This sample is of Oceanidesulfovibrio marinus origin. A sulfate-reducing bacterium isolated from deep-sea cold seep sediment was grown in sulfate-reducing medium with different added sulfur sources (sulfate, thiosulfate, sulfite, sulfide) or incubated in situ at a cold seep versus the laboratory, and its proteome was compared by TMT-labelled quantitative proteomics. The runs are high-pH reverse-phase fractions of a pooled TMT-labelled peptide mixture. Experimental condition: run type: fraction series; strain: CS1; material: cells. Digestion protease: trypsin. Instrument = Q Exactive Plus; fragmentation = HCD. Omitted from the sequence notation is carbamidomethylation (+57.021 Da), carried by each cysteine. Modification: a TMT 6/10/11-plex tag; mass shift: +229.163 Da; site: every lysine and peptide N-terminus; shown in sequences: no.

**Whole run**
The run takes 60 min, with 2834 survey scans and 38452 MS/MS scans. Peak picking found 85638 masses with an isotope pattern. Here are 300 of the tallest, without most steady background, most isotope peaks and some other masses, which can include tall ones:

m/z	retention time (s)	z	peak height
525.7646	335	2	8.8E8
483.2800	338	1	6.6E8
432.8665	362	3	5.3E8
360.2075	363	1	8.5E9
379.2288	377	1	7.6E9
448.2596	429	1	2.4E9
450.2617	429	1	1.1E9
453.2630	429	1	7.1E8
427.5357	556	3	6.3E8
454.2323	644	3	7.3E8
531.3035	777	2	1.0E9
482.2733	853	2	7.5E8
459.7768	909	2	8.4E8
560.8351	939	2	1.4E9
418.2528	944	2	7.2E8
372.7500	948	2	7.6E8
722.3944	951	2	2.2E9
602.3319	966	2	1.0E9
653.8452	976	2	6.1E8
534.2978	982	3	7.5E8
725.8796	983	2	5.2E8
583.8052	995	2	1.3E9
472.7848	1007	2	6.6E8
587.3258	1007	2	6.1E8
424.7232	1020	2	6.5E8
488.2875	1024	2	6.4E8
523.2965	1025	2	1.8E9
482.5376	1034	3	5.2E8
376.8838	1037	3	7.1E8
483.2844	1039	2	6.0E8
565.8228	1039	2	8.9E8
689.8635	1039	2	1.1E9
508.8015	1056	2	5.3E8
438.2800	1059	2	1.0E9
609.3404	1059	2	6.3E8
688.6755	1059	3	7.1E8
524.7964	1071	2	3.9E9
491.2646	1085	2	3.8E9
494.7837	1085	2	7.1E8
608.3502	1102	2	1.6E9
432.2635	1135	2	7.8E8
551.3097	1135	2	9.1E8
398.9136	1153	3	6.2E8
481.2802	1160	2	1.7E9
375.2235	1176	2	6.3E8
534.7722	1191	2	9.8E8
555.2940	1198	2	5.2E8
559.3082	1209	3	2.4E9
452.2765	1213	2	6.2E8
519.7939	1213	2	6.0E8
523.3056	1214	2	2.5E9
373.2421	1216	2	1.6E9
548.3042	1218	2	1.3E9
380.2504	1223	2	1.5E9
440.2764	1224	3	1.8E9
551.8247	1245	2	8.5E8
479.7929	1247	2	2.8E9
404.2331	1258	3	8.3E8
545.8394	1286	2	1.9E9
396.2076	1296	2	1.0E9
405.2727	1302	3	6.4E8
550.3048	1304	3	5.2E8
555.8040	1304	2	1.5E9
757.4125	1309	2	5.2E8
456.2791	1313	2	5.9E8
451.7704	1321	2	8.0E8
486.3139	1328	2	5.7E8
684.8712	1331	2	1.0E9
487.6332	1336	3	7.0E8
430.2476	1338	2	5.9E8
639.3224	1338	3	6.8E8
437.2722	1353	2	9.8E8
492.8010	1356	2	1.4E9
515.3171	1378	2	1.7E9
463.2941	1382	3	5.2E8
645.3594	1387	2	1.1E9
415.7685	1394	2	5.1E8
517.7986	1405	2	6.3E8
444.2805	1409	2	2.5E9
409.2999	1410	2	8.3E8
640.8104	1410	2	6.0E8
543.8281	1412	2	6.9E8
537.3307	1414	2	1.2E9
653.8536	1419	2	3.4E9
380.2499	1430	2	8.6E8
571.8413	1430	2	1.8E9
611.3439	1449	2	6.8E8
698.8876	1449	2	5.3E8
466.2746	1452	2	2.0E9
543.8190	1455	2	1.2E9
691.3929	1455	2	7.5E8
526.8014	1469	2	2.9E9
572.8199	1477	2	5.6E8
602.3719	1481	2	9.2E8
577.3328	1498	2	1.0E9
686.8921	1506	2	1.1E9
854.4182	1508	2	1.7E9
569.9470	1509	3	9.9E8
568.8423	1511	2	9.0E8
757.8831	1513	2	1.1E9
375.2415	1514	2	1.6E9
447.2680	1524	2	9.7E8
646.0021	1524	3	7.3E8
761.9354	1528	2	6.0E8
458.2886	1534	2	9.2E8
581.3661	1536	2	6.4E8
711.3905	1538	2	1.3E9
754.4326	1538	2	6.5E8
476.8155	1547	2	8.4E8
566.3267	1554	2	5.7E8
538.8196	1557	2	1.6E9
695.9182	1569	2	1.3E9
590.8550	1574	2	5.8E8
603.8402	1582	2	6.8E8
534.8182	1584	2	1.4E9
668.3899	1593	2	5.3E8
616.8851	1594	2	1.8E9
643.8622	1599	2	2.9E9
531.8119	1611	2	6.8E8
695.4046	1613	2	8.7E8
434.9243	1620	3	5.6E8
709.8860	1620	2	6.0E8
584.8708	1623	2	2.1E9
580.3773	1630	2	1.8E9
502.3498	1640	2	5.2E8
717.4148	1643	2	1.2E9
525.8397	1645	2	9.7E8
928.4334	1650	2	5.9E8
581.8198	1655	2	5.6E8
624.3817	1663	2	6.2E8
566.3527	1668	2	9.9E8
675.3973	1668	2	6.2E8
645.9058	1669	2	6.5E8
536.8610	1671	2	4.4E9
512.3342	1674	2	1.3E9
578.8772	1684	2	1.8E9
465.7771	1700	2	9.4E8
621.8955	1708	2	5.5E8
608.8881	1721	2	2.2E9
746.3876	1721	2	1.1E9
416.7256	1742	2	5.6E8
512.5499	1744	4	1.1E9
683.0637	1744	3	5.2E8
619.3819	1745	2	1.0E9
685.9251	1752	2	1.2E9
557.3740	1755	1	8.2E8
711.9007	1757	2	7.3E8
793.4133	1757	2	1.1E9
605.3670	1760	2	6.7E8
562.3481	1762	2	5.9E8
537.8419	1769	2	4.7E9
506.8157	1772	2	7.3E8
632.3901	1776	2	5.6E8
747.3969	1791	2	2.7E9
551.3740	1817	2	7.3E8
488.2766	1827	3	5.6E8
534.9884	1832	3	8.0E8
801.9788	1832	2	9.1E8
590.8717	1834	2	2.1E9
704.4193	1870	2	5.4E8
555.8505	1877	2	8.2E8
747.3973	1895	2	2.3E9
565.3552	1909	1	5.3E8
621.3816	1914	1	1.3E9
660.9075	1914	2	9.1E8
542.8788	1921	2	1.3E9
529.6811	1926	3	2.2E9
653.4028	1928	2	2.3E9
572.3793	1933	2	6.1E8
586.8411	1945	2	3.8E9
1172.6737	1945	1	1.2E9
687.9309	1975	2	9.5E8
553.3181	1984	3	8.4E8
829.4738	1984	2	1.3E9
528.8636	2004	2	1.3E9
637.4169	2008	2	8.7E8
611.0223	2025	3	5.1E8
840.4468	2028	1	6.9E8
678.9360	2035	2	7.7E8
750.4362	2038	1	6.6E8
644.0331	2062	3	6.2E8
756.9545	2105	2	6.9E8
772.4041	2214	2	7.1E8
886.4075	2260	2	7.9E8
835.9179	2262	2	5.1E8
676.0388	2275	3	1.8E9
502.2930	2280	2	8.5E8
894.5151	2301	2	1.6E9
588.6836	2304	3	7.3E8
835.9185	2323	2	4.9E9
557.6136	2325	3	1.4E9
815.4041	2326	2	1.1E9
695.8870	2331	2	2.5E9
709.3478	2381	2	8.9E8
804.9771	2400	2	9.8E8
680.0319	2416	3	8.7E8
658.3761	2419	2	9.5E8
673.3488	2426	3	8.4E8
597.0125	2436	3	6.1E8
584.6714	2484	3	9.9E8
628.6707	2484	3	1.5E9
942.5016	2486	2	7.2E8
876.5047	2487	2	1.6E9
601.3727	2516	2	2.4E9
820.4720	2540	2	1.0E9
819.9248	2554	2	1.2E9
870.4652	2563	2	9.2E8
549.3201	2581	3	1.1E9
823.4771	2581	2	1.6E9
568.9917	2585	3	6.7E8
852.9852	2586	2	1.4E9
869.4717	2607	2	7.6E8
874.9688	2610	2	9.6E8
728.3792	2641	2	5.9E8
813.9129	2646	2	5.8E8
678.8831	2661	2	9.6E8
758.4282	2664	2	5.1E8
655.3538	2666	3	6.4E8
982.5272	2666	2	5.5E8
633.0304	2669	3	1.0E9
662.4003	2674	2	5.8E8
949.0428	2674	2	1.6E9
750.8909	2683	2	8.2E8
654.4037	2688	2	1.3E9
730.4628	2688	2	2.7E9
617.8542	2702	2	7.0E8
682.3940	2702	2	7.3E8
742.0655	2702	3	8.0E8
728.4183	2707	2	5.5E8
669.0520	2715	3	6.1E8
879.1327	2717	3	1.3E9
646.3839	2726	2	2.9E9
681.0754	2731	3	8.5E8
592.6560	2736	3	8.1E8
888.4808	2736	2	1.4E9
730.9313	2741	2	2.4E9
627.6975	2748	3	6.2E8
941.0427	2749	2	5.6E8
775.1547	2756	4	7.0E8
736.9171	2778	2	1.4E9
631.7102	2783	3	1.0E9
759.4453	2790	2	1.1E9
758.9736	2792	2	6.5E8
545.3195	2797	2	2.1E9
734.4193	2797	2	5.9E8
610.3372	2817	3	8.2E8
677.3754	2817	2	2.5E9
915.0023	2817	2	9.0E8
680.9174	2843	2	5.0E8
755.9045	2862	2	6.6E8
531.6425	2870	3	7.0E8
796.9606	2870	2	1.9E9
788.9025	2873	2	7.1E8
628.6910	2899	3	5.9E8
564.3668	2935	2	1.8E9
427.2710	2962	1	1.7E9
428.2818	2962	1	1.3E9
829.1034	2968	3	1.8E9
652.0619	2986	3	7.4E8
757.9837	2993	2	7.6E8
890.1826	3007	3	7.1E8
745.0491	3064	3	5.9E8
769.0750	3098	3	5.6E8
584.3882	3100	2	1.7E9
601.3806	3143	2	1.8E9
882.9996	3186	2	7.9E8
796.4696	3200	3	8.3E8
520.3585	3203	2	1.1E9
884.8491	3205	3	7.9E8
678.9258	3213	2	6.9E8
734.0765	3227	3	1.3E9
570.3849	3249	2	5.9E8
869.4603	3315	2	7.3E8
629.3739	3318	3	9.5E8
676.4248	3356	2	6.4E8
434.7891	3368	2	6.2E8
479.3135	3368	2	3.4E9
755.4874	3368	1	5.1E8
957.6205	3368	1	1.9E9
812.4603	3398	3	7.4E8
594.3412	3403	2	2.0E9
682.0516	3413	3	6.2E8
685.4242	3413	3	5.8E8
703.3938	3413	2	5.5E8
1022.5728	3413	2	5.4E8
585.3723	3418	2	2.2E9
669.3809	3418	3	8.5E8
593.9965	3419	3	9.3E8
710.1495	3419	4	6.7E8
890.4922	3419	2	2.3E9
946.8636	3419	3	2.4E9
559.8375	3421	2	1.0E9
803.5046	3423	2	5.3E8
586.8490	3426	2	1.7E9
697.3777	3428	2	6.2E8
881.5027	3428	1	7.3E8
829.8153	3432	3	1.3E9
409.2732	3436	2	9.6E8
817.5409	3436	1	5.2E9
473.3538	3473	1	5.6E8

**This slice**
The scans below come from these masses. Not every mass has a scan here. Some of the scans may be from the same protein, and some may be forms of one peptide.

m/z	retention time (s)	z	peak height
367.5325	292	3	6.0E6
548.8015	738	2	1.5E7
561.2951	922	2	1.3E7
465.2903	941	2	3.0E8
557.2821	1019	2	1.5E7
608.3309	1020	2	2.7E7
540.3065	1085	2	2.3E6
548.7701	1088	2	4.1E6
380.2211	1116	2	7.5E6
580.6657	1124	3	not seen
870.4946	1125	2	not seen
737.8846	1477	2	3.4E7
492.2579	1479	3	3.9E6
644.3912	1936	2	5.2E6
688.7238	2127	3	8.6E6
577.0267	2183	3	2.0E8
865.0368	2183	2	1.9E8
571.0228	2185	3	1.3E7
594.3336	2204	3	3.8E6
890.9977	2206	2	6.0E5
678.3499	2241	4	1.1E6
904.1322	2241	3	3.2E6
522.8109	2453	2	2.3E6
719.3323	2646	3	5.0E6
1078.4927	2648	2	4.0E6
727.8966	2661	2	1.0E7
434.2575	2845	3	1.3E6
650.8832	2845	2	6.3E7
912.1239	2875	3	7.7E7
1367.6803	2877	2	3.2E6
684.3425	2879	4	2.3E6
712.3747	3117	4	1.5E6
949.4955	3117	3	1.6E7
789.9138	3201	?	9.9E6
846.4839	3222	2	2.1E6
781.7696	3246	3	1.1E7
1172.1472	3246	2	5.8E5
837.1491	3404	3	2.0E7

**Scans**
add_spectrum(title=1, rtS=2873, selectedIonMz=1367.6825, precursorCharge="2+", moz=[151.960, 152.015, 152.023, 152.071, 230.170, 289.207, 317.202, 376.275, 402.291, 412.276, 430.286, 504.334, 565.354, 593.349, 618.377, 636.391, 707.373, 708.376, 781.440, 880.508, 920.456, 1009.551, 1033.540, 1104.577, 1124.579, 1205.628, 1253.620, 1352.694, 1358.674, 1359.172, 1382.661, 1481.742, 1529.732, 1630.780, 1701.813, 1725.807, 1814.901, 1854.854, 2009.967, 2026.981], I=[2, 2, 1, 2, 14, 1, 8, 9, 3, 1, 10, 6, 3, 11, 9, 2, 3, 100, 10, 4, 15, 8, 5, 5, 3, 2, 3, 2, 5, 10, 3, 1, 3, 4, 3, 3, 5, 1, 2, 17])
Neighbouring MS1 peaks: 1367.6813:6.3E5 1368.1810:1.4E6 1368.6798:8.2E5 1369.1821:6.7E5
Leading candidate: SLYDPDLATFEEDEVYNQK (very strong, 99%)
Protein: Argininosuccinate synthase (argG, A0A6P1ZFM9)
Interpreted peaks:
230.17	intact tag
289.21	a1
317.20	b1
376.28	y1
402.29	a2
412.28	b2-H2O
430.29	b2
504.33	y2
565.35	a3
593.35	b3
618.38	y3
708.38	b4
781.44	y4
880.51	y5
920.46	b6
1009.55	y6
1033.54	b7
1104.58	b8
1124.58	y7
1205.63	b9
1253.62	y8
1352.69	b10
1358.67	parent-H2O^2+
1359.17	parent-NH3^2+
1382.66	y9
1481.74	b11
1529.73	y10
1630.78	y11
1701.81	y12
1725.81	b13
1814.90	y13
1854.85	b14
2009.97	y15-NH3
2026.98	y15

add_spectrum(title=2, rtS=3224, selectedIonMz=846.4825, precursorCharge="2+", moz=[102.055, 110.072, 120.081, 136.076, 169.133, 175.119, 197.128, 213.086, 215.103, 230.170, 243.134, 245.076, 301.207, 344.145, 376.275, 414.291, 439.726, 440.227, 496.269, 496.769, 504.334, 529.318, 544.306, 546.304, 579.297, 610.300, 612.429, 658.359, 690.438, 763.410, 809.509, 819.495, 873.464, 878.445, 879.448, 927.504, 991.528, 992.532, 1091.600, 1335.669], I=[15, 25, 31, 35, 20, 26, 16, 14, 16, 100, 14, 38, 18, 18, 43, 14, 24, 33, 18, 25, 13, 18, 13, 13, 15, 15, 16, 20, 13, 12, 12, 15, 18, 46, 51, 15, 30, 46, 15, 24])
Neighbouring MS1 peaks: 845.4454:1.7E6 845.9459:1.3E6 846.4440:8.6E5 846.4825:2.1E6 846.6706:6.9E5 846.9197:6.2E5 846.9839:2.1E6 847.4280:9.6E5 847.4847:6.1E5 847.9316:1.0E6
Leading candidate: AGWLTDMLAQK (strong, 90%)
Protein: EAL domain-containing protein (E8L03_16205, A0ABX6NII4)
Interpreted peaks:
230.17	intact tag
301.21	b1
376.28	y1
504.33	y2
544.31	b3
819.50	y5
873.46	b6

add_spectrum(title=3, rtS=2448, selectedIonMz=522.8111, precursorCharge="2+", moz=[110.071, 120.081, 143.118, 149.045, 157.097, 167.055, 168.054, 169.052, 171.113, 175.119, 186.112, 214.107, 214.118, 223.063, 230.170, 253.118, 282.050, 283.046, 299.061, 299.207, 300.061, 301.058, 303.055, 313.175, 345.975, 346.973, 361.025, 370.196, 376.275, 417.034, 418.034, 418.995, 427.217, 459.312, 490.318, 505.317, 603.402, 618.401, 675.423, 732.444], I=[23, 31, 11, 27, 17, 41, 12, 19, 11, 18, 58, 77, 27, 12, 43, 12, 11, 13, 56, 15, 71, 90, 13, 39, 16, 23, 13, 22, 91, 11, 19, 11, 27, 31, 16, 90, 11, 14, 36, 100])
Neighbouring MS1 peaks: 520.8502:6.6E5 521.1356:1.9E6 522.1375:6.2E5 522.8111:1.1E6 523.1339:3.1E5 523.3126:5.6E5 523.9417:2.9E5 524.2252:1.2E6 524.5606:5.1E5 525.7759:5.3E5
Leading candidate: no peptide assigned

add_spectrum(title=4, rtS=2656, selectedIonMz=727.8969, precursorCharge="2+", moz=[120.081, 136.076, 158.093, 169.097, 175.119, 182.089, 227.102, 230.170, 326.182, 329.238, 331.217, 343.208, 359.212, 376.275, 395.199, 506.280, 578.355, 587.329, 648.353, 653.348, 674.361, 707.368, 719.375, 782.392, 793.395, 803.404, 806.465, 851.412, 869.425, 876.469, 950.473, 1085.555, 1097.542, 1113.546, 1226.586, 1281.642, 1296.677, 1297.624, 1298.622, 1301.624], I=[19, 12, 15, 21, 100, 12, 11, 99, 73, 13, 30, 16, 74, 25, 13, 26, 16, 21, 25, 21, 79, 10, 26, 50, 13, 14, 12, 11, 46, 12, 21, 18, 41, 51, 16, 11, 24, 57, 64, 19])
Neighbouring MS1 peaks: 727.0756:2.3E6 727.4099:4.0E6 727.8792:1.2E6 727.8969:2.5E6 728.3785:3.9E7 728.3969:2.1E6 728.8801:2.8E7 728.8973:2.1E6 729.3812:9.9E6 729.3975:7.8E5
Leading candidate: EAEAYFNILR (strong, 90%)
Protein: Tetratricopeptide repeat protein (E8L03_17435, A0ABX6NIX5)
Interpreted peaks:
120.08	imm(F)
136.08	imm(Y)
158.09	y1-NH3
175.12	y1
230.17	intact tag
331.22	a1
359.21	b1
719.38	parent-NH3^2+
793.40	b5
Likely also present: EFFESPFPAR/2 at m/z 728.38, with y3 343.21, b2 506.28, y5 587.33, b3 653.35, y6 674.36, b4 782.39, y7 803.40, b5 869.43, y8 950.47, y9 1097.54, b7 1113.55, b9 1281.64

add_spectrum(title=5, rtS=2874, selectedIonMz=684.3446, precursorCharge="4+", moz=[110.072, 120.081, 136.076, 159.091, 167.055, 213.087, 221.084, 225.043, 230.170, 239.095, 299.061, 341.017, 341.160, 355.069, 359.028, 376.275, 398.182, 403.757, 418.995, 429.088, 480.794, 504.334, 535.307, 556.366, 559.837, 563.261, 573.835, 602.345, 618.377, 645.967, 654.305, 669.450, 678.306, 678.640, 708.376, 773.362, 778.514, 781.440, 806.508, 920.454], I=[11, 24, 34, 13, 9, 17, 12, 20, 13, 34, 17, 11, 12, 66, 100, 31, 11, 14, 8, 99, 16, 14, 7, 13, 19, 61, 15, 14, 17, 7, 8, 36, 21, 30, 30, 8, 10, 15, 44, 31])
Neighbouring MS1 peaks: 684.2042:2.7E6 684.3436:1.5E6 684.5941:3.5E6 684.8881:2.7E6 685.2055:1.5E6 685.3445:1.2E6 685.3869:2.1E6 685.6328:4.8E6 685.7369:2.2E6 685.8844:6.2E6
Same neutral mass as scan 1, at another charge and at about the same time. The peaks in common include that scan's b4, b6, y1, y2, y3 and y4.
Leading candidate: SLYDPDLATFEEDEVYNQK (strong, 90%)
Protein: Argininosuccinate synthase (argG, A0A6P1ZFM9)
Interpreted peaks:
120.08	imm(F)
136.08	imm(Y)
230.17	intact tag
376.28	y1
504.33	y2
618.38	y3
708.38	b4
781.44	y4
920.45	b6

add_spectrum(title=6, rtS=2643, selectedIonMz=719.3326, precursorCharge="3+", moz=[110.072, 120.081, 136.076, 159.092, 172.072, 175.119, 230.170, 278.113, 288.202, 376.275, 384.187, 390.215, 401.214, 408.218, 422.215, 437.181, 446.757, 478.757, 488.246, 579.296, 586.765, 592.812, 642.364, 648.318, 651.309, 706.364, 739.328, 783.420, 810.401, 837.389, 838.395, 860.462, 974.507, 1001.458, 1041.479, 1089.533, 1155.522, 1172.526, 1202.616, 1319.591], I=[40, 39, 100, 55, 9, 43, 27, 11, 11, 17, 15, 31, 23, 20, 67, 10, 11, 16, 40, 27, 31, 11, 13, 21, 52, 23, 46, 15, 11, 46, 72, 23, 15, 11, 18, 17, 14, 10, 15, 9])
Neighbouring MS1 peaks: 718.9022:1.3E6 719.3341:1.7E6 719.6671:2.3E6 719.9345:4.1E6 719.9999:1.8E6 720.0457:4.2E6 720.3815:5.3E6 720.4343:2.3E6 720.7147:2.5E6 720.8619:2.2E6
Leading candidate: YADCVYNGFWYSPER (very strong, 99%)
Protein: Argininosuccinate synthase (argG, A0A6P1ZFM9)
Interpreted peaks:
120.08	imm(F)
136.08	imm(Y)
159.09	imm(W)
172.07	internal-NG
175.12	y1
230.17	intact tag
278.11	internal-YN
384.19	y3-NH3
401.21	y3
437.18	internal-WYS
488.25	y4
579.30	b3
651.31	y5
739.33	b4
810.40	a5
837.39	y6
838.40	b5
1001.46	b6
1041.48	y8
1155.52	y9
1172.53	b8
1319.59	b9
Likely also present: M(ox)TVEHLLDNPNFDVIR/3 at m/z 720.05, with y2 288.20, b4 706.36, y7 860.46, y8 974.51, y9 1089.53, y10 1202.62

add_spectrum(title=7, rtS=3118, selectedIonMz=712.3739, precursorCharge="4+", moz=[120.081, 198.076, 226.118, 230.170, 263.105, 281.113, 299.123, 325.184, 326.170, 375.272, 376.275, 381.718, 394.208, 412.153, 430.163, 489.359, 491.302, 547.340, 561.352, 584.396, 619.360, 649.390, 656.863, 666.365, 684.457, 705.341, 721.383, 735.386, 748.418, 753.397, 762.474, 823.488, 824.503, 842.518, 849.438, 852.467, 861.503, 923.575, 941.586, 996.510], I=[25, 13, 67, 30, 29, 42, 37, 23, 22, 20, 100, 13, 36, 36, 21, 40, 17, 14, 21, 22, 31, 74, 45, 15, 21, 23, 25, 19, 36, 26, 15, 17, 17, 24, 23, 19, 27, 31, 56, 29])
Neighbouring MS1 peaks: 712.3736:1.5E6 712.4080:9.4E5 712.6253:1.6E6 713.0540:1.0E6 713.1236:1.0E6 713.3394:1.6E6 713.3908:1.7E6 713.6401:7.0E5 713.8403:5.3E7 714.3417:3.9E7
Leading candidate: ATYTSVNDEQAIEAFNTLCLK (strong, 90%)
Protein: Tryptophan synthase beta chain (trpB, A0ABX6NHZ3)
Interpreted peaks:
120.08	imm(F)
230.17	intact tag
376.28	y1
489.36	y2
649.39	y3
666.37	b4
735.39	b5-H2O
753.40	b5
762.47	y4
852.47	b6

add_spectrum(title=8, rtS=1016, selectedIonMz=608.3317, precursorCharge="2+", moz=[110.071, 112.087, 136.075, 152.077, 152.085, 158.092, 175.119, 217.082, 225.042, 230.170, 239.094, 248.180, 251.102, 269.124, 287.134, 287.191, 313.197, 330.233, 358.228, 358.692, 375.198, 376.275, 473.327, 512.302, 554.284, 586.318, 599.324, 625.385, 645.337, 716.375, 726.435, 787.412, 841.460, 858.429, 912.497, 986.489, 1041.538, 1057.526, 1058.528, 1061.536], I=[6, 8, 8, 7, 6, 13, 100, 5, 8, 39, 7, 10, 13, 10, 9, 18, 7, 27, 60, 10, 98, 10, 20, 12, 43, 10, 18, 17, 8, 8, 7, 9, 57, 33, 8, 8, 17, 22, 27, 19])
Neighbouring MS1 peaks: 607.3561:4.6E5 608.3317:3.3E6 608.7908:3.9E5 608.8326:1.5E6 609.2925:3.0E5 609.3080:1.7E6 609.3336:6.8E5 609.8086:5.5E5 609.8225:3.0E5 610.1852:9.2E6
Leading candidate: GAPGLTDAER (very strong, 99%)
Protein: Tetratricopeptide repeat protein (E8L03_17435, A0ABX6NIX5)
Interpreted peaks:
112.09	imm(R-NH3)
158.09	y1-NH3
175.12	y1
217.08	internal-TD
230.17	intact tag
287.13	y2-NH3
287.19	b1
330.23	a2
358.23	b2
375.20	y3
512.30	b4
599.32	parent-H2O^2+
625.39	b5
726.44	b6
841.46	b7
858.43	y8
912.50	b8
1041.54	b9

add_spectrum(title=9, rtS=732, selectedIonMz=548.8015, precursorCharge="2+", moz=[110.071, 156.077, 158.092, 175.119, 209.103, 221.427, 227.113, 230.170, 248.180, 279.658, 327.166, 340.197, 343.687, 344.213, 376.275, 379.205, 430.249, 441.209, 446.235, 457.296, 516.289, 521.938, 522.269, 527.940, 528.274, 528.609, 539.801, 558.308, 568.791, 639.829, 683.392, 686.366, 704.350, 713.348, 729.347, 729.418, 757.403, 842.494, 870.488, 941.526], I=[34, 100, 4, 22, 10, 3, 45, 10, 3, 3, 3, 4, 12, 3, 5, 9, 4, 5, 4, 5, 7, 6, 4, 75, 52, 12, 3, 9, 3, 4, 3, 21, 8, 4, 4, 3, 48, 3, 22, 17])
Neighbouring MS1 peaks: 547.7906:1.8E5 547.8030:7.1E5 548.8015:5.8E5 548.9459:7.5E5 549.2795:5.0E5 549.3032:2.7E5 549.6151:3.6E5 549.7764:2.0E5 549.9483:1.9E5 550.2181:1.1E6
Leading candidate: AEGAQAIAH (very strong, 99%)
Protein: Argininosuccinate synthase (argG, A0A6P1ZFM9)
Interpreted peaks:
110.07	imm(H)
156.08	y1
209.10	y2-H2O
227.11	y2
230.17	intact tag
340.20	y3
430.25	b2
522.27	y5-NH3
539.80	parent-H2O^2+
558.31	b4
686.37	b5
757.40	b6
842.49	a7
870.49	b7
941.53	b8

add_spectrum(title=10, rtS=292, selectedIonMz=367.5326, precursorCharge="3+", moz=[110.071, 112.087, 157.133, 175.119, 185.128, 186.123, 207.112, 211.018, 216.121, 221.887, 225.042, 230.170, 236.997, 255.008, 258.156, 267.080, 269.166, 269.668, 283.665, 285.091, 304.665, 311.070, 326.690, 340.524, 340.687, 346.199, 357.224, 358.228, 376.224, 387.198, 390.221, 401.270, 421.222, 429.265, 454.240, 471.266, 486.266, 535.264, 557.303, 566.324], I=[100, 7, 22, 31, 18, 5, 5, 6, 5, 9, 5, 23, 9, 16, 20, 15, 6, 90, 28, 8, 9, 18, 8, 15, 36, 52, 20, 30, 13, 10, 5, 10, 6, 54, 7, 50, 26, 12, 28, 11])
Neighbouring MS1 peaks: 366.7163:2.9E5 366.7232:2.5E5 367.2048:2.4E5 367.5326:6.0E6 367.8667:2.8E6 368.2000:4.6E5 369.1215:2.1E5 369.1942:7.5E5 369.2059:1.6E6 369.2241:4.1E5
Leading candidate: QAHNVM(ox)R (very strong, 99%)
Protein: Tryptophan synthase beta chain (trpB, A0ABX6NHZ3)
Interpreted peaks:
110.07	imm(H)
112.09	imm(R-NH3)
175.12	y1
230.17	intact tag
258.16	y2-CH4SO
283.67	b3^2+
340.69	b4^2+
346.20	parent-CH4SO^3+
357.22	y3-CH4SO
358.23	b1
390.22	b5^2+
401.27	a2
421.22	y3
429.27	b2
471.27	y4-CH4SO
535.26	y4
566.32	b3

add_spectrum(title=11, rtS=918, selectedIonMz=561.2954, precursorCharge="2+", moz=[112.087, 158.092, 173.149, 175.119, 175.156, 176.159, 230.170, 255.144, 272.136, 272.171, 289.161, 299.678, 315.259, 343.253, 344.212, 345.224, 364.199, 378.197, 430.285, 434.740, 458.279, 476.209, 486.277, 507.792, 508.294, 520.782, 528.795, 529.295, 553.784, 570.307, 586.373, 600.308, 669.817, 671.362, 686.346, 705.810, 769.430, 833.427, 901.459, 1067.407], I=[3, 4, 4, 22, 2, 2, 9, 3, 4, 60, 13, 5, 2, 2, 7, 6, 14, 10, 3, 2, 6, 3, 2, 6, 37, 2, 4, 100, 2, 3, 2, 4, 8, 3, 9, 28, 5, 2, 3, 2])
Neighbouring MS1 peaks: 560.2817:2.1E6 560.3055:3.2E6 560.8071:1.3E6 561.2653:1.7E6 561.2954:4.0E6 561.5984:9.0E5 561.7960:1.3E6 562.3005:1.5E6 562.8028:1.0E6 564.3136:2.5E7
Leading candidate: IDM(ox)VENR (strong, 90%)
Protein: Argininosuccinate synthase (argG, A0A6P1ZFM9)
Interpreted peaks:
112.09	imm(R-NH3)
158.09	y1-NH3
175.12	y1
230.17	intact tag
272.14	y2-NH3
289.16	y2
315.26	a1
343.25	b1
430.29	a2
458.28	b2
529.30	parent-CH4SO^2+
600.31	y5-CH4SO
769.43	b5-CH4SO
833.43	b5

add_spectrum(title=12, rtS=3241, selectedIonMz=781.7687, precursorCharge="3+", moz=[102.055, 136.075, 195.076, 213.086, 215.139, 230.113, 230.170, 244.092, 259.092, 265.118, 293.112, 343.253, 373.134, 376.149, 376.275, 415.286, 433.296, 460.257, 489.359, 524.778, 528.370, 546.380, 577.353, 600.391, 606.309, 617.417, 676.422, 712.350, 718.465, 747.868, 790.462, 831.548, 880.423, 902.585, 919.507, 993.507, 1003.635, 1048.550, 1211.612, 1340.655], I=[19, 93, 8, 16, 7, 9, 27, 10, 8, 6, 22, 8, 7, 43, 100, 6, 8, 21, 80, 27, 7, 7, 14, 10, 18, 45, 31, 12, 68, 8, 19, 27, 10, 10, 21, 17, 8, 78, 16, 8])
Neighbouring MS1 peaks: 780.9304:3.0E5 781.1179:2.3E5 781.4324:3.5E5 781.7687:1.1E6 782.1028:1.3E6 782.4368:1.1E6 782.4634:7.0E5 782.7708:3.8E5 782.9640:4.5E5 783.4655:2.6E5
Leading candidate: ISFVNEEYETALTQLK (very strong, 99%)
Protein: Tetratricopeptide repeat protein (E8L03_17435, A0ABX6NIX5)
Interpreted peaks:
102.06	imm(E)
136.08	imm(Y)
215.14	internal-LT
230.11	internal-TQ
230.17	intact tag
244.09	internal-NE
259.09	internal-EE
265.12	internal-EY-CO
293.11	internal-EY
343.25	b1
373.13	internal-NEE
376.28	y1
489.36	y2
577.35	b3
600.39	y3-NH3
617.42	y3
676.42	b4
718.47	y4
790.46	b5
831.55	y5
902.59	y6
919.51	b6
1003.64	y7
1048.55	b7
1211.61	b8
1340.66	b9

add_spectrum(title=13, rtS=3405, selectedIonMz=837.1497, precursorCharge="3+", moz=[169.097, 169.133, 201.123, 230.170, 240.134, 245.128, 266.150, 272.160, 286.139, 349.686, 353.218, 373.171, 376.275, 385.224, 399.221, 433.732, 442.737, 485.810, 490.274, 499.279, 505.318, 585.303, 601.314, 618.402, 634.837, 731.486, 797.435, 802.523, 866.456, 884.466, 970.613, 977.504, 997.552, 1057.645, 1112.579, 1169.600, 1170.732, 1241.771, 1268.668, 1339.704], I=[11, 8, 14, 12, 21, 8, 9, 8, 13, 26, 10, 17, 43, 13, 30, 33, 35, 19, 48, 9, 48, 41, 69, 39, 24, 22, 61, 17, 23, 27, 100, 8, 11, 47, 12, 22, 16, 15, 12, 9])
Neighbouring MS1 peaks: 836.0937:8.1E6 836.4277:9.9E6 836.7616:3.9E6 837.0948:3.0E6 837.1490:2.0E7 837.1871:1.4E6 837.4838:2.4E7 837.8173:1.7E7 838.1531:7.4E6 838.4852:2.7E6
Leading candidate: EAGNPVSIDGVALSPAALLEK (very strong, 99%)
Protein: Argininosuccinate synthase (argG, A0A6P1ZFM9)
Interpreted peaks:
169.10	internal-PA
201.12	internal-SI
230.17	intact tag
240.13	internal-PAA
272.16	internal-ALS
286.14	internal-IDG
353.22	internal-PAAL
373.17	internal-SIDG
376.28	y1
485.81	y7^2+
505.32	y2
601.31	b4
618.40	y3
731.49	y4
797.44	b6
802.52	y5
866.46	b7-H2O
884.47	b7
970.61	y7
997.55	b8
1057.65	y8
1112.58	b9
1169.60	b10
1170.73	y9
1241.77	y10
1268.67	b11
1339.70	b12

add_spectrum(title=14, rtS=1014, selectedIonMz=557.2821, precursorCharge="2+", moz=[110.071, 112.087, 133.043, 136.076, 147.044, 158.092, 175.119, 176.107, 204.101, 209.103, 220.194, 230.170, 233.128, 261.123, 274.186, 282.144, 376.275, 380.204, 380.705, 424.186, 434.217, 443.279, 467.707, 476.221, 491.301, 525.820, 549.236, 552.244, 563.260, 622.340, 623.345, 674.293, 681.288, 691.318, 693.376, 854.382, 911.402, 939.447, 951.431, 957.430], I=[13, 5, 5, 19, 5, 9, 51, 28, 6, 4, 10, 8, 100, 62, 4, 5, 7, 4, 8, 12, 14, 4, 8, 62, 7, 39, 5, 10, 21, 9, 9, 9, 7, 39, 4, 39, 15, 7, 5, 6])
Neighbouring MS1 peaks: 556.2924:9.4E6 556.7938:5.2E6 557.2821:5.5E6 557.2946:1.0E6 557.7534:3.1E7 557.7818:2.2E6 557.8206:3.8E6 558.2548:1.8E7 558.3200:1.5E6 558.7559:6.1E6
Leading candidate: NVYSMDR (strong, 90%)
Protein: Argininosuccinate synthase (argG, A0A6P1ZFM9)
Interpreted peaks:
112.09	imm(R-NH3)
136.08	imm(Y)
158.09	y1-NH3
175.12	y1
230.17	intact tag
443.28	b2
693.38	b4
939.45	b6

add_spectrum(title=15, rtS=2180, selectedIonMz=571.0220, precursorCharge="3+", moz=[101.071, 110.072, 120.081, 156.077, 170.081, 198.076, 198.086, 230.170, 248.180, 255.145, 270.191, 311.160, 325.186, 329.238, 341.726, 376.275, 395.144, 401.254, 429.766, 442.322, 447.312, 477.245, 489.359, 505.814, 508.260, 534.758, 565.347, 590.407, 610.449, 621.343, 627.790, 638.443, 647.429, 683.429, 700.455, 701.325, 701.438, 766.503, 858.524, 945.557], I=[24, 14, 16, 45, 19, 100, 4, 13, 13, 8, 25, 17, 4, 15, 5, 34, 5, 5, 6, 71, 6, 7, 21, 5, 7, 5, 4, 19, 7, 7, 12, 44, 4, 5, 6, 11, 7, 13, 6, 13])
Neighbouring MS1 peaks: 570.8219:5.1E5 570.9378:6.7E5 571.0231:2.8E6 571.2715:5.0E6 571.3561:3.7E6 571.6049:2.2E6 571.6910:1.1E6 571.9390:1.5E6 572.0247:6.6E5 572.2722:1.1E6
Leading candidate: VIPVQSGT(-h2o)QTLK (moderate, 75%); alternatively VIPVQS(-h2o)GTQTLK (very weak, 5%); alternatively another sequence or form (very weak, 20%)
Too few site-determining ions to place the modification firmly.
Protein: Tryptophan synthase beta chain (trpB, A0ABX6NHZ3)
Interpreted peaks (best match):
101.07	imm(Q)
230.17	intact tag
325.19	internal-PVQ
329.24	b1
376.28	y1
401.25	y5^2+
429.77	y6^2+
442.32	b2
489.36	y2
565.35	parent-NH3^3+
590.41	y3
610.45	a4
638.44	b4
700.46	y4-H2O
701.44	y4-NH3
766.50	b5
858.52	y6
945.56	y7

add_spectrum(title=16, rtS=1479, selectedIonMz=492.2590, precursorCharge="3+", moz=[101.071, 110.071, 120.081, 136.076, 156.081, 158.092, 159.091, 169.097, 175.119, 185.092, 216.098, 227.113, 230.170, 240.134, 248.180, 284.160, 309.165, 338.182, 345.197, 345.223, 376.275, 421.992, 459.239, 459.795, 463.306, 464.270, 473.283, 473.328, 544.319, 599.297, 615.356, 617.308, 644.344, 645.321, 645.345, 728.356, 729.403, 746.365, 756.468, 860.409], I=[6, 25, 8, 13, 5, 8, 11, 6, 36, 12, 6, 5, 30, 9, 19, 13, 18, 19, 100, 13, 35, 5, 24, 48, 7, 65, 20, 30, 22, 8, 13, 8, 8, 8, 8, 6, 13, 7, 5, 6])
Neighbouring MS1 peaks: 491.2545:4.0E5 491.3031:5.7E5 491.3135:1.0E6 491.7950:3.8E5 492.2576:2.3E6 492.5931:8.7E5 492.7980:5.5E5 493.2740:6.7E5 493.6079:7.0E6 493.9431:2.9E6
Leading candidate: NDWTNAAQAVR (very strong, 98%)
Protein: DUF4019 domain-containing protein (E8L03_13935, A0ABX6NH82)
Interpreted peaks:
101.07	imm(Q)
158.09	y1-NH3
159.09	imm(W)
175.12	y1
230.17	intact tag
345.22	y3
459.24	b2
473.28	y4
544.32	y5
615.36	y6
645.32	b3
728.36	b4-H2O
729.40	y7
746.37	b4
860.41	b5

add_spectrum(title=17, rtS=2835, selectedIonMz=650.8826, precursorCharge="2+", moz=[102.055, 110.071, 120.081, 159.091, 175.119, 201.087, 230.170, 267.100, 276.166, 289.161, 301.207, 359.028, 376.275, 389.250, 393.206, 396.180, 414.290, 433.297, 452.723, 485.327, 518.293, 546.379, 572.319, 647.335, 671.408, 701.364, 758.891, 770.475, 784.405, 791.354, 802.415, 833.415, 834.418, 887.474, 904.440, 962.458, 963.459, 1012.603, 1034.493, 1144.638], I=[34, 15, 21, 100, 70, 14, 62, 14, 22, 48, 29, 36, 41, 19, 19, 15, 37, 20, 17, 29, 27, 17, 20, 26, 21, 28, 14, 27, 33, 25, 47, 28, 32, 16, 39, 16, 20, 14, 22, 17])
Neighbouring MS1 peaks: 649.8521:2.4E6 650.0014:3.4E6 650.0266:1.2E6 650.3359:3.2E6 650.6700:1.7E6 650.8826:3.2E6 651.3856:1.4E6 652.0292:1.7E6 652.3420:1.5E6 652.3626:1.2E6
Leading candidate: ALAWVLENR (very strong, 99%)
Protein: Tryptophan synthase beta chain (trpB, A0ABX6NHZ3)
Interpreted peaks:
102.06	imm(E)
159.09	imm(W)
175.12	y1
230.17	intact tag
289.16	y2
301.21	b1
414.29	b2
485.33	b3
671.41	b4
770.48	b5
887.47	y7
1012.60	b7

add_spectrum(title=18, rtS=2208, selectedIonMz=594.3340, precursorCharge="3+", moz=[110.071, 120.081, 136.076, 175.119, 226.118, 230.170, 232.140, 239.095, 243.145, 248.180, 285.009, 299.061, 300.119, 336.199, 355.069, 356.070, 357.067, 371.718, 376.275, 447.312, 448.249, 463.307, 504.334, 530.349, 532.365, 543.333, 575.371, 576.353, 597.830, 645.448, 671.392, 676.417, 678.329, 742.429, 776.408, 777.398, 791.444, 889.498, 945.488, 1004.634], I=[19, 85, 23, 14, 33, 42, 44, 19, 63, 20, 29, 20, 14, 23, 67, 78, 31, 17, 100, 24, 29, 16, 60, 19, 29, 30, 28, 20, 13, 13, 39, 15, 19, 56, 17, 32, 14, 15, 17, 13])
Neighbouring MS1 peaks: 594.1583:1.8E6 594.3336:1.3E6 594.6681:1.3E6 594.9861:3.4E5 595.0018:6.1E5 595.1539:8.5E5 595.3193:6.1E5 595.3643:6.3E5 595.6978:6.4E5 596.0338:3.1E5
Leading candidate: EALQAFTDTAQK (very strong, 99%)
Protein: Argininosuccinate synthase (argG, A0A6P1ZFM9)
Interpreted peaks:
120.08	imm(F)
230.17	intact tag
376.28	y1
504.33	y2
543.33	b3
575.37	y3
671.39	b4
676.42	y4
742.43	b5
791.44	y5
889.50	b6

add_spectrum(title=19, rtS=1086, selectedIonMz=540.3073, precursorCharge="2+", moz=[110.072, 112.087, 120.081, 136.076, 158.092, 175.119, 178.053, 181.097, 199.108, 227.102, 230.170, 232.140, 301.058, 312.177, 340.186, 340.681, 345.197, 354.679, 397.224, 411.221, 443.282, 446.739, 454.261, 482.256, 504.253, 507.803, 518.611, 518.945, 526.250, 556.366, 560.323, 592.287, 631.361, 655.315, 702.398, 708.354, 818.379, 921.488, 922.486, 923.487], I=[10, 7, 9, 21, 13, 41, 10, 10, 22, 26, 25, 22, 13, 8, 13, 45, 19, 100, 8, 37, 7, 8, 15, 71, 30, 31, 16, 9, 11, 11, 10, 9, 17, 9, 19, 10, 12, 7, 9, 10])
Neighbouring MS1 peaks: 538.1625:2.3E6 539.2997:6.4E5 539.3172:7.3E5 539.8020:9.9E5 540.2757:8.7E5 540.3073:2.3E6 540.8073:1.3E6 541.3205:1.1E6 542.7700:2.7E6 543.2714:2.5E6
Leading candidate: AAAIYEGR (very strong, 99%)
Protein: Argininosuccinate synthase (argG, A0A6P1ZFM9)
Interpreted peaks:
112.09	imm(R-NH3)
136.08	imm(Y)
158.09	y1-NH3
175.12	y1
230.17	intact tag
232.14	y2
443.28	b3
556.37	b4

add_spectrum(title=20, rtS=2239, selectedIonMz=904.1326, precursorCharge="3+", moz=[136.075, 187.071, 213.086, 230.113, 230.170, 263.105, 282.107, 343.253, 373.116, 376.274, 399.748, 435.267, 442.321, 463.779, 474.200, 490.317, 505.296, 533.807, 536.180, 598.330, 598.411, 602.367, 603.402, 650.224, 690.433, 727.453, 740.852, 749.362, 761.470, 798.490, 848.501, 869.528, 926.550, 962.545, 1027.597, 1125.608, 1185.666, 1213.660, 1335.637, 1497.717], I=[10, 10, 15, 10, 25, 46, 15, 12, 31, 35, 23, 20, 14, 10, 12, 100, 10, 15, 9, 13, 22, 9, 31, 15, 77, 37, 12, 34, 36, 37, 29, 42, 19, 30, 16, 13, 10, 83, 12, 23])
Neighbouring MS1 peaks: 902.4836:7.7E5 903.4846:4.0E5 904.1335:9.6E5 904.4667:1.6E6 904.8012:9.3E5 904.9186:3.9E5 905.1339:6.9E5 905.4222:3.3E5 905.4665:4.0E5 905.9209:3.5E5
Leading candidate: LVGVEAAGTGEPDCYNSASINK (very strong, 99%)
Protein: Tryptophan synthase beta chain (trpB, A0ABX6NHZ3)
Interpreted peaks:
136.08	imm(Y)
187.07	internal-GE
213.09	internal-PD
230.11	internal-AGT
230.17	intact tag
343.25	b1
373.12	internal-PDC
376.27	y1
442.32	b2
490.32	y2
536.18	internal-PDCY
598.41	b4
603.40	y3
650.22	internal-PDCYN
690.43	y4
727.45	b5
740.85	y11-NH3^2+
749.36	y11^2+
761.47	y5
798.49	b6
848.50	y6
869.53	b7
926.55	b8
962.55	y7
1027.60	b9
1125.61	y8
1185.67	a11
1213.66	b11
1497.72	y11

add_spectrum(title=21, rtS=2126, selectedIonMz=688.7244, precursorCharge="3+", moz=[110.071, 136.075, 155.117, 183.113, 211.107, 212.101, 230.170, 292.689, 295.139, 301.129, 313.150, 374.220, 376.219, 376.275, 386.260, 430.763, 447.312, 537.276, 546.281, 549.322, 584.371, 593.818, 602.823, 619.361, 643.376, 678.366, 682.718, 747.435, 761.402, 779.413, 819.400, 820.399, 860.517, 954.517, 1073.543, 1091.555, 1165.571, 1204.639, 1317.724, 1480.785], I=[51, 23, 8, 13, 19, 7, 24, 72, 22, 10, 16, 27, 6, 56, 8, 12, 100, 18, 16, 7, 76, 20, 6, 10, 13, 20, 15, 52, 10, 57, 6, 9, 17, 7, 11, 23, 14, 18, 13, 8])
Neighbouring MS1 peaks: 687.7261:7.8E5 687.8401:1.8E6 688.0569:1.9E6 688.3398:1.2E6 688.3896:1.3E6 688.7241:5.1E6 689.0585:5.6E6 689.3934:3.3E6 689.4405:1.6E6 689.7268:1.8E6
Leading candidate: GVYETPGGTLLYHAK (very strong, 99%)
Protein: Argininosuccinate synthase (argG, A0A6P1ZFM9)
Interpreted peaks:
110.07	imm(H)
136.08	imm(Y)
212.10	internal-PGG
230.17	intact tag
292.69	y3^2+
301.13	internal-YH
313.15	internal-TPGG
374.22	y4^2+
376.28	y1
386.26	b2
430.76	y5^2+
447.31	y2
549.32	b3
584.37	y3
643.38	y10^2+
678.37	b4
682.72	parent-H2O^3+
747.44	y4
761.40	b5-H2O
779.41	b5
860.52	y5
1073.54	b9-H2O
1091.56	b9
1204.64	b10
1317.72	b11
1480.79	b12

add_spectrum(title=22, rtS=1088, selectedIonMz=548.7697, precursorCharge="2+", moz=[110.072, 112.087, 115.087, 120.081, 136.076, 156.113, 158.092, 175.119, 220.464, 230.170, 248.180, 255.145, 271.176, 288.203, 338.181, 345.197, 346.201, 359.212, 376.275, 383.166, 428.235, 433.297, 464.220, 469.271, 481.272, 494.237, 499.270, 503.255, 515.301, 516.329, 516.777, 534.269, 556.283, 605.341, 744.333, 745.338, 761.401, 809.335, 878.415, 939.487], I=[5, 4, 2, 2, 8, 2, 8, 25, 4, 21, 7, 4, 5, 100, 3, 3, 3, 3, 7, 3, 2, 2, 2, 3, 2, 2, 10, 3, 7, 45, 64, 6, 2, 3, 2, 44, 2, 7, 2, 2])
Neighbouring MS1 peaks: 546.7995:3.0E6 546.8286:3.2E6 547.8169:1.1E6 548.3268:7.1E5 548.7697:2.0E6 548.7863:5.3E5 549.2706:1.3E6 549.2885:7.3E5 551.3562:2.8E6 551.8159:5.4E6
Leading candidate: M(ox)ADMDLR (strong, 95%)
Protein: Tetratricopeptide repeat protein (E8L03_17435, A0ABX6NIX5)
Interpreted peaks:
112.09	imm(R-NH3)
158.09	y1-NH3
175.12	y1
230.17	intact tag
271.18	y2-NH3
288.20	y2
499.27	b3-CH4SO
534.27	y4
745.34	b5-CH4SO
809.34	b5

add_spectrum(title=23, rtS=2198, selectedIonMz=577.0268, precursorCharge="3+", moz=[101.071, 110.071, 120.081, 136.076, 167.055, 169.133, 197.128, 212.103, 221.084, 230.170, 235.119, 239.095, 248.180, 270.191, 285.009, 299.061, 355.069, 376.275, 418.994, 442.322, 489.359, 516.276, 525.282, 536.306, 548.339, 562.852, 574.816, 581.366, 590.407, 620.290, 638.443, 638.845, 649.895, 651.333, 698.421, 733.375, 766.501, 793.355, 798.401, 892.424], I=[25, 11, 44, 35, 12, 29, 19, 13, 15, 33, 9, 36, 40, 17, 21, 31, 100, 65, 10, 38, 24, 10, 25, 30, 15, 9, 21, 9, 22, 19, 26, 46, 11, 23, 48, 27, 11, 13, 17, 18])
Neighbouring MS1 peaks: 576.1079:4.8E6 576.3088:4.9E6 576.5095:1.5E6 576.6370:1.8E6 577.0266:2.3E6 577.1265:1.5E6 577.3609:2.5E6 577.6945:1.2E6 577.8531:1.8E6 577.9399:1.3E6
Leading candidate: VIPVQSGTQTLK (very strong, 99%)
Protein: Tryptophan synthase beta chain (trpB, A0ABX6NHZ3)
Interpreted peaks:
101.07	imm(Q)
230.17	intact tag
376.28	y1
442.32	b2
489.36	y2
590.41	y3
638.44	b4
766.50	b5

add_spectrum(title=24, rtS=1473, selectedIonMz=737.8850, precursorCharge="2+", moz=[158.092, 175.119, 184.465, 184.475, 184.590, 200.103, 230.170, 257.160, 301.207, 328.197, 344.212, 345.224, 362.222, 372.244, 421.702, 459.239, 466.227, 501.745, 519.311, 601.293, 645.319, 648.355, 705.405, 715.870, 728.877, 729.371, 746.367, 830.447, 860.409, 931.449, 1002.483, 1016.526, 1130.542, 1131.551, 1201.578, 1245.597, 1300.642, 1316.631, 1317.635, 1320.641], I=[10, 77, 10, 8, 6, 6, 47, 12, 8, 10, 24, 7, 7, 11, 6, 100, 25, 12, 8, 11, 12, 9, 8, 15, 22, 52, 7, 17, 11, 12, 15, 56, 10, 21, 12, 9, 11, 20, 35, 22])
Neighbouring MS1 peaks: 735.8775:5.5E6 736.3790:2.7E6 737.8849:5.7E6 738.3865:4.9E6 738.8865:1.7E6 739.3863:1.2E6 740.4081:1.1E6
Same neutral mass as scan 16, at another charge and at about the same time. Recurring here: scan 16's b2, b3, b4, b5, y1 and y3.
Leading candidate: NDWTNAAQAVR (very strong, 99%)
Protein: DUF4019 domain-containing protein (E8L03_13935, A0ABX6NH82)
Interpreted peaks:
158.09	y1-NH3
175.12	y1
200.10	internal-AQ
230.17	intact tag
257.16	y2-NH3
328.20	y3-NH3
344.21	b1
345.22	y3
459.24	b2
645.32	b3
728.88	parent-H2O^2+
729.37	parent-NH3^2+
746.37	b4
830.45	y8
860.41	b5
931.45	b6
1002.48	b7
1016.53	y9
1130.54	b8
1131.55	y10
1201.58	b9
1300.64	b10

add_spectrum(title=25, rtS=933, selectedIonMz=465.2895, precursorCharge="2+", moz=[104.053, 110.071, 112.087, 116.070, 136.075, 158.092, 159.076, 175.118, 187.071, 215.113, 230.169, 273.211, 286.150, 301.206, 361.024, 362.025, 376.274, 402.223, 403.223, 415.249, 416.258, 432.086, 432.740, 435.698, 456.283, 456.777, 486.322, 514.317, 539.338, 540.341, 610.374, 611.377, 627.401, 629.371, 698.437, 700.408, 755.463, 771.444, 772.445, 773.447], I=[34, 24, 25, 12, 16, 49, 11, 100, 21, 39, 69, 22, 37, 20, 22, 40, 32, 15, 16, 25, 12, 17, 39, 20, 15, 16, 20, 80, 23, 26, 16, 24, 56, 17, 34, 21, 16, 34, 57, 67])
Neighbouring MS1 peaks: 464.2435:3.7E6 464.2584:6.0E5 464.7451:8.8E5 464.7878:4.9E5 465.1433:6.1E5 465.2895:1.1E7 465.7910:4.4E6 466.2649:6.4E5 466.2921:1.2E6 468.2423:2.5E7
Leading candidate: ANVIAGR (very strong, 99%)
Protein: Argininosuccinate synthase (argG, A0A6P1ZFM9)
Interpreted peaks:
112.09	imm(R-NH3)
158.09	y1-NH3
175.12	y1
215.11	y2-NH3
230.17	intact tag
273.21	a1
286.15	y3-NH3
301.21	b1
415.25	b2
416.26	y4
456.28	parent-H2O^2+
456.78	parent-NH3^2+
486.32	a3
514.32	b3
610.37	b4-NH3
627.40	b4
629.37	y6
698.44	b5
755.46	b6

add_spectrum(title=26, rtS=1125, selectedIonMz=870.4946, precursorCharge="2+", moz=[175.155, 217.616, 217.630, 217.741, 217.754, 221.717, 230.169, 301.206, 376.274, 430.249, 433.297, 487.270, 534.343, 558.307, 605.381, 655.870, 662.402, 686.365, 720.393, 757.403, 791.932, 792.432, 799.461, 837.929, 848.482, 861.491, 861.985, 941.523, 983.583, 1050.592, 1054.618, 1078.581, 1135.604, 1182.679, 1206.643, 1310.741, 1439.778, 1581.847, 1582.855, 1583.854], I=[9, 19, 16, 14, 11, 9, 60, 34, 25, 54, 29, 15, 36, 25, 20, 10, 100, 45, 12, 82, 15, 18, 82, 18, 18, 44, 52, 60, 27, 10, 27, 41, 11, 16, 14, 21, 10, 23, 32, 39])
Against scan 9, this peptide measures about 643.39 Da heavier. The peaks in common include that scan's b2, b4, b5, b6 and b8. Shifted by that mass: that scan's y1 to 799.46 (y6 here), y3 to 983.58 (y8 here).
Leading candidate: AEGAQAIAHGATGK (very strong, 99%)
Protein: Argininosuccinate synthase (argG, A0A6P1ZFM9)
Interpreted peaks:
230.17	intact tag
301.21	b1
376.27	y1
430.25	b2
433.30	y2
487.27	b3
534.34	y3
558.31	b4
605.38	y4
655.87	y12^2+
662.40	y5
686.37	b5
720.39	y13^2+
757.40	b6
799.46	y6
861.49	parent-H2O^2+
861.99	parent-NH3^2+
941.52	b8
983.58	y8
1050.59	a9
1054.62	y9
1078.58	b9
1135.60	b10
1182.68	y10
1206.64	b11
1310.74	y12
1439.78	y13

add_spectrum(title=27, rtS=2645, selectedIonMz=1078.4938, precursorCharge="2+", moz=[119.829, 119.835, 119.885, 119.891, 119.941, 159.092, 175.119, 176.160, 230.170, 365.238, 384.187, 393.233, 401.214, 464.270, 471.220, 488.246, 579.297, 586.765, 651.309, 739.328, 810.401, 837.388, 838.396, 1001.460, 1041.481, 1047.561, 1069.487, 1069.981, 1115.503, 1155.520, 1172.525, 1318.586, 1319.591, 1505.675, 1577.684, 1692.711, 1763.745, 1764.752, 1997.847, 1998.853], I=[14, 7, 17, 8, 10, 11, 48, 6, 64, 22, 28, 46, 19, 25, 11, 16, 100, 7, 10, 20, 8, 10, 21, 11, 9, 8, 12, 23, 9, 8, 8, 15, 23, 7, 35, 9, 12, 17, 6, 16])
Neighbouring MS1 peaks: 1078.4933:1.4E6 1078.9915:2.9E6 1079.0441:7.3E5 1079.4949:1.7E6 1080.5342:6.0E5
The same neutral mass as scan 6, at another charge and at about the same time. Shared peaks include that scan's b9, y1, y3, y4, y5, y6, y8 and y9.
Leading candidate: YADCVYNGFWYSPER (very strong, 99%)
Protein: Argininosuccinate synthase (argG, A0A6P1ZFM9)
Interpreted peaks:
159.09	imm(W)
175.12	y1
230.17	intact tag
365.24	a1
384.19	y3-NH3
393.23	b1
401.21	y3
464.27	b2
471.22	y4-NH3
488.25	y4
579.30	b3
651.31	y5
739.33	b4
810.40	a5
837.39	y6
838.40	b5
1001.46	b6
1041.48	y8
1069.49	parent-H2O^2+
1069.98	parent-NH3^2+
1115.50	b7
1155.52	y9
1172.53	b8
1318.59	y10
1319.59	b9
1505.68	b10
1577.68	y12
1692.71	y13
1763.75	y14
1764.75	y14 iso1

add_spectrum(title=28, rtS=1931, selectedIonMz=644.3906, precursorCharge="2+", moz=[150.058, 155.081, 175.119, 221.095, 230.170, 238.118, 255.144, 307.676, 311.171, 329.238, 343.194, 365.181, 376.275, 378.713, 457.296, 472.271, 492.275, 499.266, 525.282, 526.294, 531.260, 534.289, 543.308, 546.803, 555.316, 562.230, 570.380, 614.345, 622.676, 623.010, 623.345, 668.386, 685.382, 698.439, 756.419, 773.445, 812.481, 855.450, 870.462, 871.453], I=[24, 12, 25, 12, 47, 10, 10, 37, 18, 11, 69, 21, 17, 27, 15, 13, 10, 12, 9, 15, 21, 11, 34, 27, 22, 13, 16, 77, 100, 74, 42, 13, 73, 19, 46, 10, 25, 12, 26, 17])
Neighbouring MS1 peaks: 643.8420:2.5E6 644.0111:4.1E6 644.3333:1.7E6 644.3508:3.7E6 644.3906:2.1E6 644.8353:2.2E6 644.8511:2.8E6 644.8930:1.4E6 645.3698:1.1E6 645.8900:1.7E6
Leading candidate: VSGYYIK (strong, 85%); alternatively another sequence or form (very weak, 15%)
Protein: DUF4019 domain-containing protein (E8L03_13935, A0ABX6NH82)
Interpreted peaks:
230.17	intact tag
329.24	b1
376.28	y1

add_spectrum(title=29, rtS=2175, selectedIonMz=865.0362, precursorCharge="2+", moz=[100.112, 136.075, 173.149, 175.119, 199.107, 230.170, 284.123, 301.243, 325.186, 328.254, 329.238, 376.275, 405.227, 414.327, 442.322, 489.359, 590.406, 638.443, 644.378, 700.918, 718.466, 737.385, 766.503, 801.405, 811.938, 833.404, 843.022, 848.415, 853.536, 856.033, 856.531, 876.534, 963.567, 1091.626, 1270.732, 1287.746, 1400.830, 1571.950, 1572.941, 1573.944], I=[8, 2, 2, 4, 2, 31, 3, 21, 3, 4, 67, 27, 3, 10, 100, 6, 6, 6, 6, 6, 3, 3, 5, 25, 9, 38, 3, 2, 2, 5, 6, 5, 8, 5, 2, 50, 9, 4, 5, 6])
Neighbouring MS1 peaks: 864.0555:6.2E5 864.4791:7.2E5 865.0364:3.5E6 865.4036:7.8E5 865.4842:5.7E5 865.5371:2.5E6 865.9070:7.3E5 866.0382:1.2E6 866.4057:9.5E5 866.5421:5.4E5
The same neutral mass as scan 23, at another charge and at about the same time. Shared peaks include scan 23's b2, b4, b5, y1, y2 and y3.
Leading candidate: VIPVQSGTQTLK (very strong, 99%)
Protein: Tryptophan synthase beta chain (trpB, A0ABX6NHZ3)
Interpreted peaks:
230.17	intact tag
301.24	a1
325.19	internal-PVQ
329.24	b1
376.28	y1
414.33	a2
442.32	b2
489.36	y2
590.41	y3
638.44	b4
644.38	y10^2+
700.92	y11^2+
718.47	y4
766.50	b5
853.54	b6
856.03	parent-H2O^2+
856.53	parent-H2O^2+ iso1
876.53	y6
963.57	y7
1091.63	y8
1287.75	y10
1400.83	y11

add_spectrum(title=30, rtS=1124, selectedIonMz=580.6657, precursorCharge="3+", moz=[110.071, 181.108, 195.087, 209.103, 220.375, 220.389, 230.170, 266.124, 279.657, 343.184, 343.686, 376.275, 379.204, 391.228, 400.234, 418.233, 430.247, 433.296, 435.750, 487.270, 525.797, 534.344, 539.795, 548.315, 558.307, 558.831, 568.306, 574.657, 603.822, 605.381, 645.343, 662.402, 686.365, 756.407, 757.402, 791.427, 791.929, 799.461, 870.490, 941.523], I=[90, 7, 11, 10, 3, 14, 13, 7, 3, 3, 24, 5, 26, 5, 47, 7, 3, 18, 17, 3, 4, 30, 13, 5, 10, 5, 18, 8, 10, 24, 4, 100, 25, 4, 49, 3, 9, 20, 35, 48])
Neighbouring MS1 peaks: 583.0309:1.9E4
Same neutral mass as scan 26, in a different charge state and at about the same time. Recurring here: that scan's b6, b8, y1, y2, y3, y4, y5 and y6.
Leading candidate: AEGAQAIAHGATGK (very strong, 99%)
Protein: Argininosuccinate synthase (argG, A0A6P1ZFM9)
Interpreted peaks:
110.07	imm(H)
181.11	internal-AH-CO
195.09	internal-HG
209.10	internal-AH
230.17	intact tag
266.12	internal-AHG
376.28	y1
391.23	y6-H2O^2+
400.23	y6^2+
430.25	b2
433.30	y2
435.75	y7^2+
487.27	b3
534.34	y3
539.80	b9^2+
558.31	b4
568.31	b10^2+
574.66	parent-H2O^3+
603.82	b11^2+
605.38	y4
645.34	b12-H2O^2+
662.40	y5
686.37	b5
757.40	b6
799.46	y6
870.49	b7
941.52	b8

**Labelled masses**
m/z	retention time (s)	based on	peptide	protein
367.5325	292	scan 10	QAHNVM(ox)R	trpB
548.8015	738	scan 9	AEGAQAIAH	argG
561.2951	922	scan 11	IDM(ox)VENR	argG
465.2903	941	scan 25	ANVIAGR	argG
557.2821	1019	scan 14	NVYSMDR	argG
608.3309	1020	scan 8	GAPGLTDAER	Tetratricopeptide repeat protein (A0ABX6NIX5)
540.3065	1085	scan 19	AAAIYEGR	argG
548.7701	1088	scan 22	M(ox)ADMDLR	Tetratricopeptide repeat protein (A0ABX6NIX5)
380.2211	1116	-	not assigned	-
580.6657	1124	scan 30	AEGAQAIAHGATGK	argG
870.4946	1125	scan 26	AEGAQAIAHGATGK	argG
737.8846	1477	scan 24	NDWTNAAQAVR	DUF4019 domain-containing protein (A0ABX6NH82)
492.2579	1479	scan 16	NDWTNAAQAVR	DUF4019 domain-containing protein (A0ABX6NH82)
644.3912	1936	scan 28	VSGYYIK	DUF4019 domain-containing protein (A0ABX6NH82)
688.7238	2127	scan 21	GVYETPGGTLLYHAK	argG
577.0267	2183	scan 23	VIPVQSGTQTLK	trpB
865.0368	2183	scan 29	VIPVQSGTQTLK	trpB
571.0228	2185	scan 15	VIPVQSGT(-h2o)QTLK (site uncertain)	trpB
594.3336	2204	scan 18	EALQAFTDTAQK	argG
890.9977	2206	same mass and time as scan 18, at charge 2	EALQAFTDTAQK	argG
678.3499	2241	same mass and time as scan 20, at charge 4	LVGVEAAGTGEPDCYNSASINK	trpB
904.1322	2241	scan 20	LVGVEAAGTGEPDCYNSASINK	trpB
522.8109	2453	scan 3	not assigned	-
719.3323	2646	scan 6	YADCVYNGFWYSPER	argG
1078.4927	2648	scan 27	YADCVYNGFWYSPER	argG
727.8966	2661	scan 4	EAEAYFNILR	Tetratricopeptide repeat protein (A0ABX6NIX5)
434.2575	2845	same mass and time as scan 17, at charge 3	ALAWVLENR	trpB
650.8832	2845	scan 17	ALAWVLENR	trpB
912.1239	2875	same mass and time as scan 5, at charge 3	SLYDPDLATFEEDEVYNQK	argG
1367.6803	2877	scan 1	SLYDPDLATFEEDEVYNQK	argG
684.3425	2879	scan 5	SLYDPDLATFEEDEVYNQK	argG
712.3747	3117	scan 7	ATYTSVNDEQAIEAFNTLCLK	trpB
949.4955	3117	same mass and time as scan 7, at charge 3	ATYTSVNDEQAIEAFNTLCLK	trpB
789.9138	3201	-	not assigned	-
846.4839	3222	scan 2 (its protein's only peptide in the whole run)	AGWLTDMLAQK	EAL domain-containing protein (A0ABX6NII4) (rests on one peptide)
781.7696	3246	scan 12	ISFVNEEYETALTQLK	Tetratricopeptide repeat protein (A0ABX6NIX5)
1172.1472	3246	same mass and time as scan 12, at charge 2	ISFVNEEYETALTQLK	Tetratricopeptide repeat protein (A0ABX6NIX5)
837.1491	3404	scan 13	EAGNPVSIDGVALSPAALLEK	argG

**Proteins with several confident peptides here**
- Scans 1, 5, 6, 9, 11, 13, 14, 18, 19, 21, 25, 26, 27 and 30: 11 peptides of Argininosuccinate synthase (argG, A0A6P1ZFM9). These scans cover residues 80-87, 109-122, 174-180, 225-252, 258-264, 272-286, 309-335 and 360-378 of its 400 residues.
- Scans 4, 8, 12 and 22: 4 peptides of Tetratricopeptide repeat protein (E8L03_17435, A0ABX6NIX5). These scans cover residues 457-472, 476-485, 547-556 and 1076-1082 of its 1097 residues.
- Scans 7, 10, 15, 17, 20, 23 and 29: 5 peptides of Tryptophan synthase beta chain (trpB, A0ABX6NHZ3). These scans cover residues 147-153, 161-172, 257-278, 327-347 and 359-367 of its 402 residues.
- Scans 16, 24 and 28: 2 peptides of DUF4019 domain-containing protein (E8L03_13935, A0ABX6NH82). These scans cover residues 83-93 and 152-158 of its 158 residues.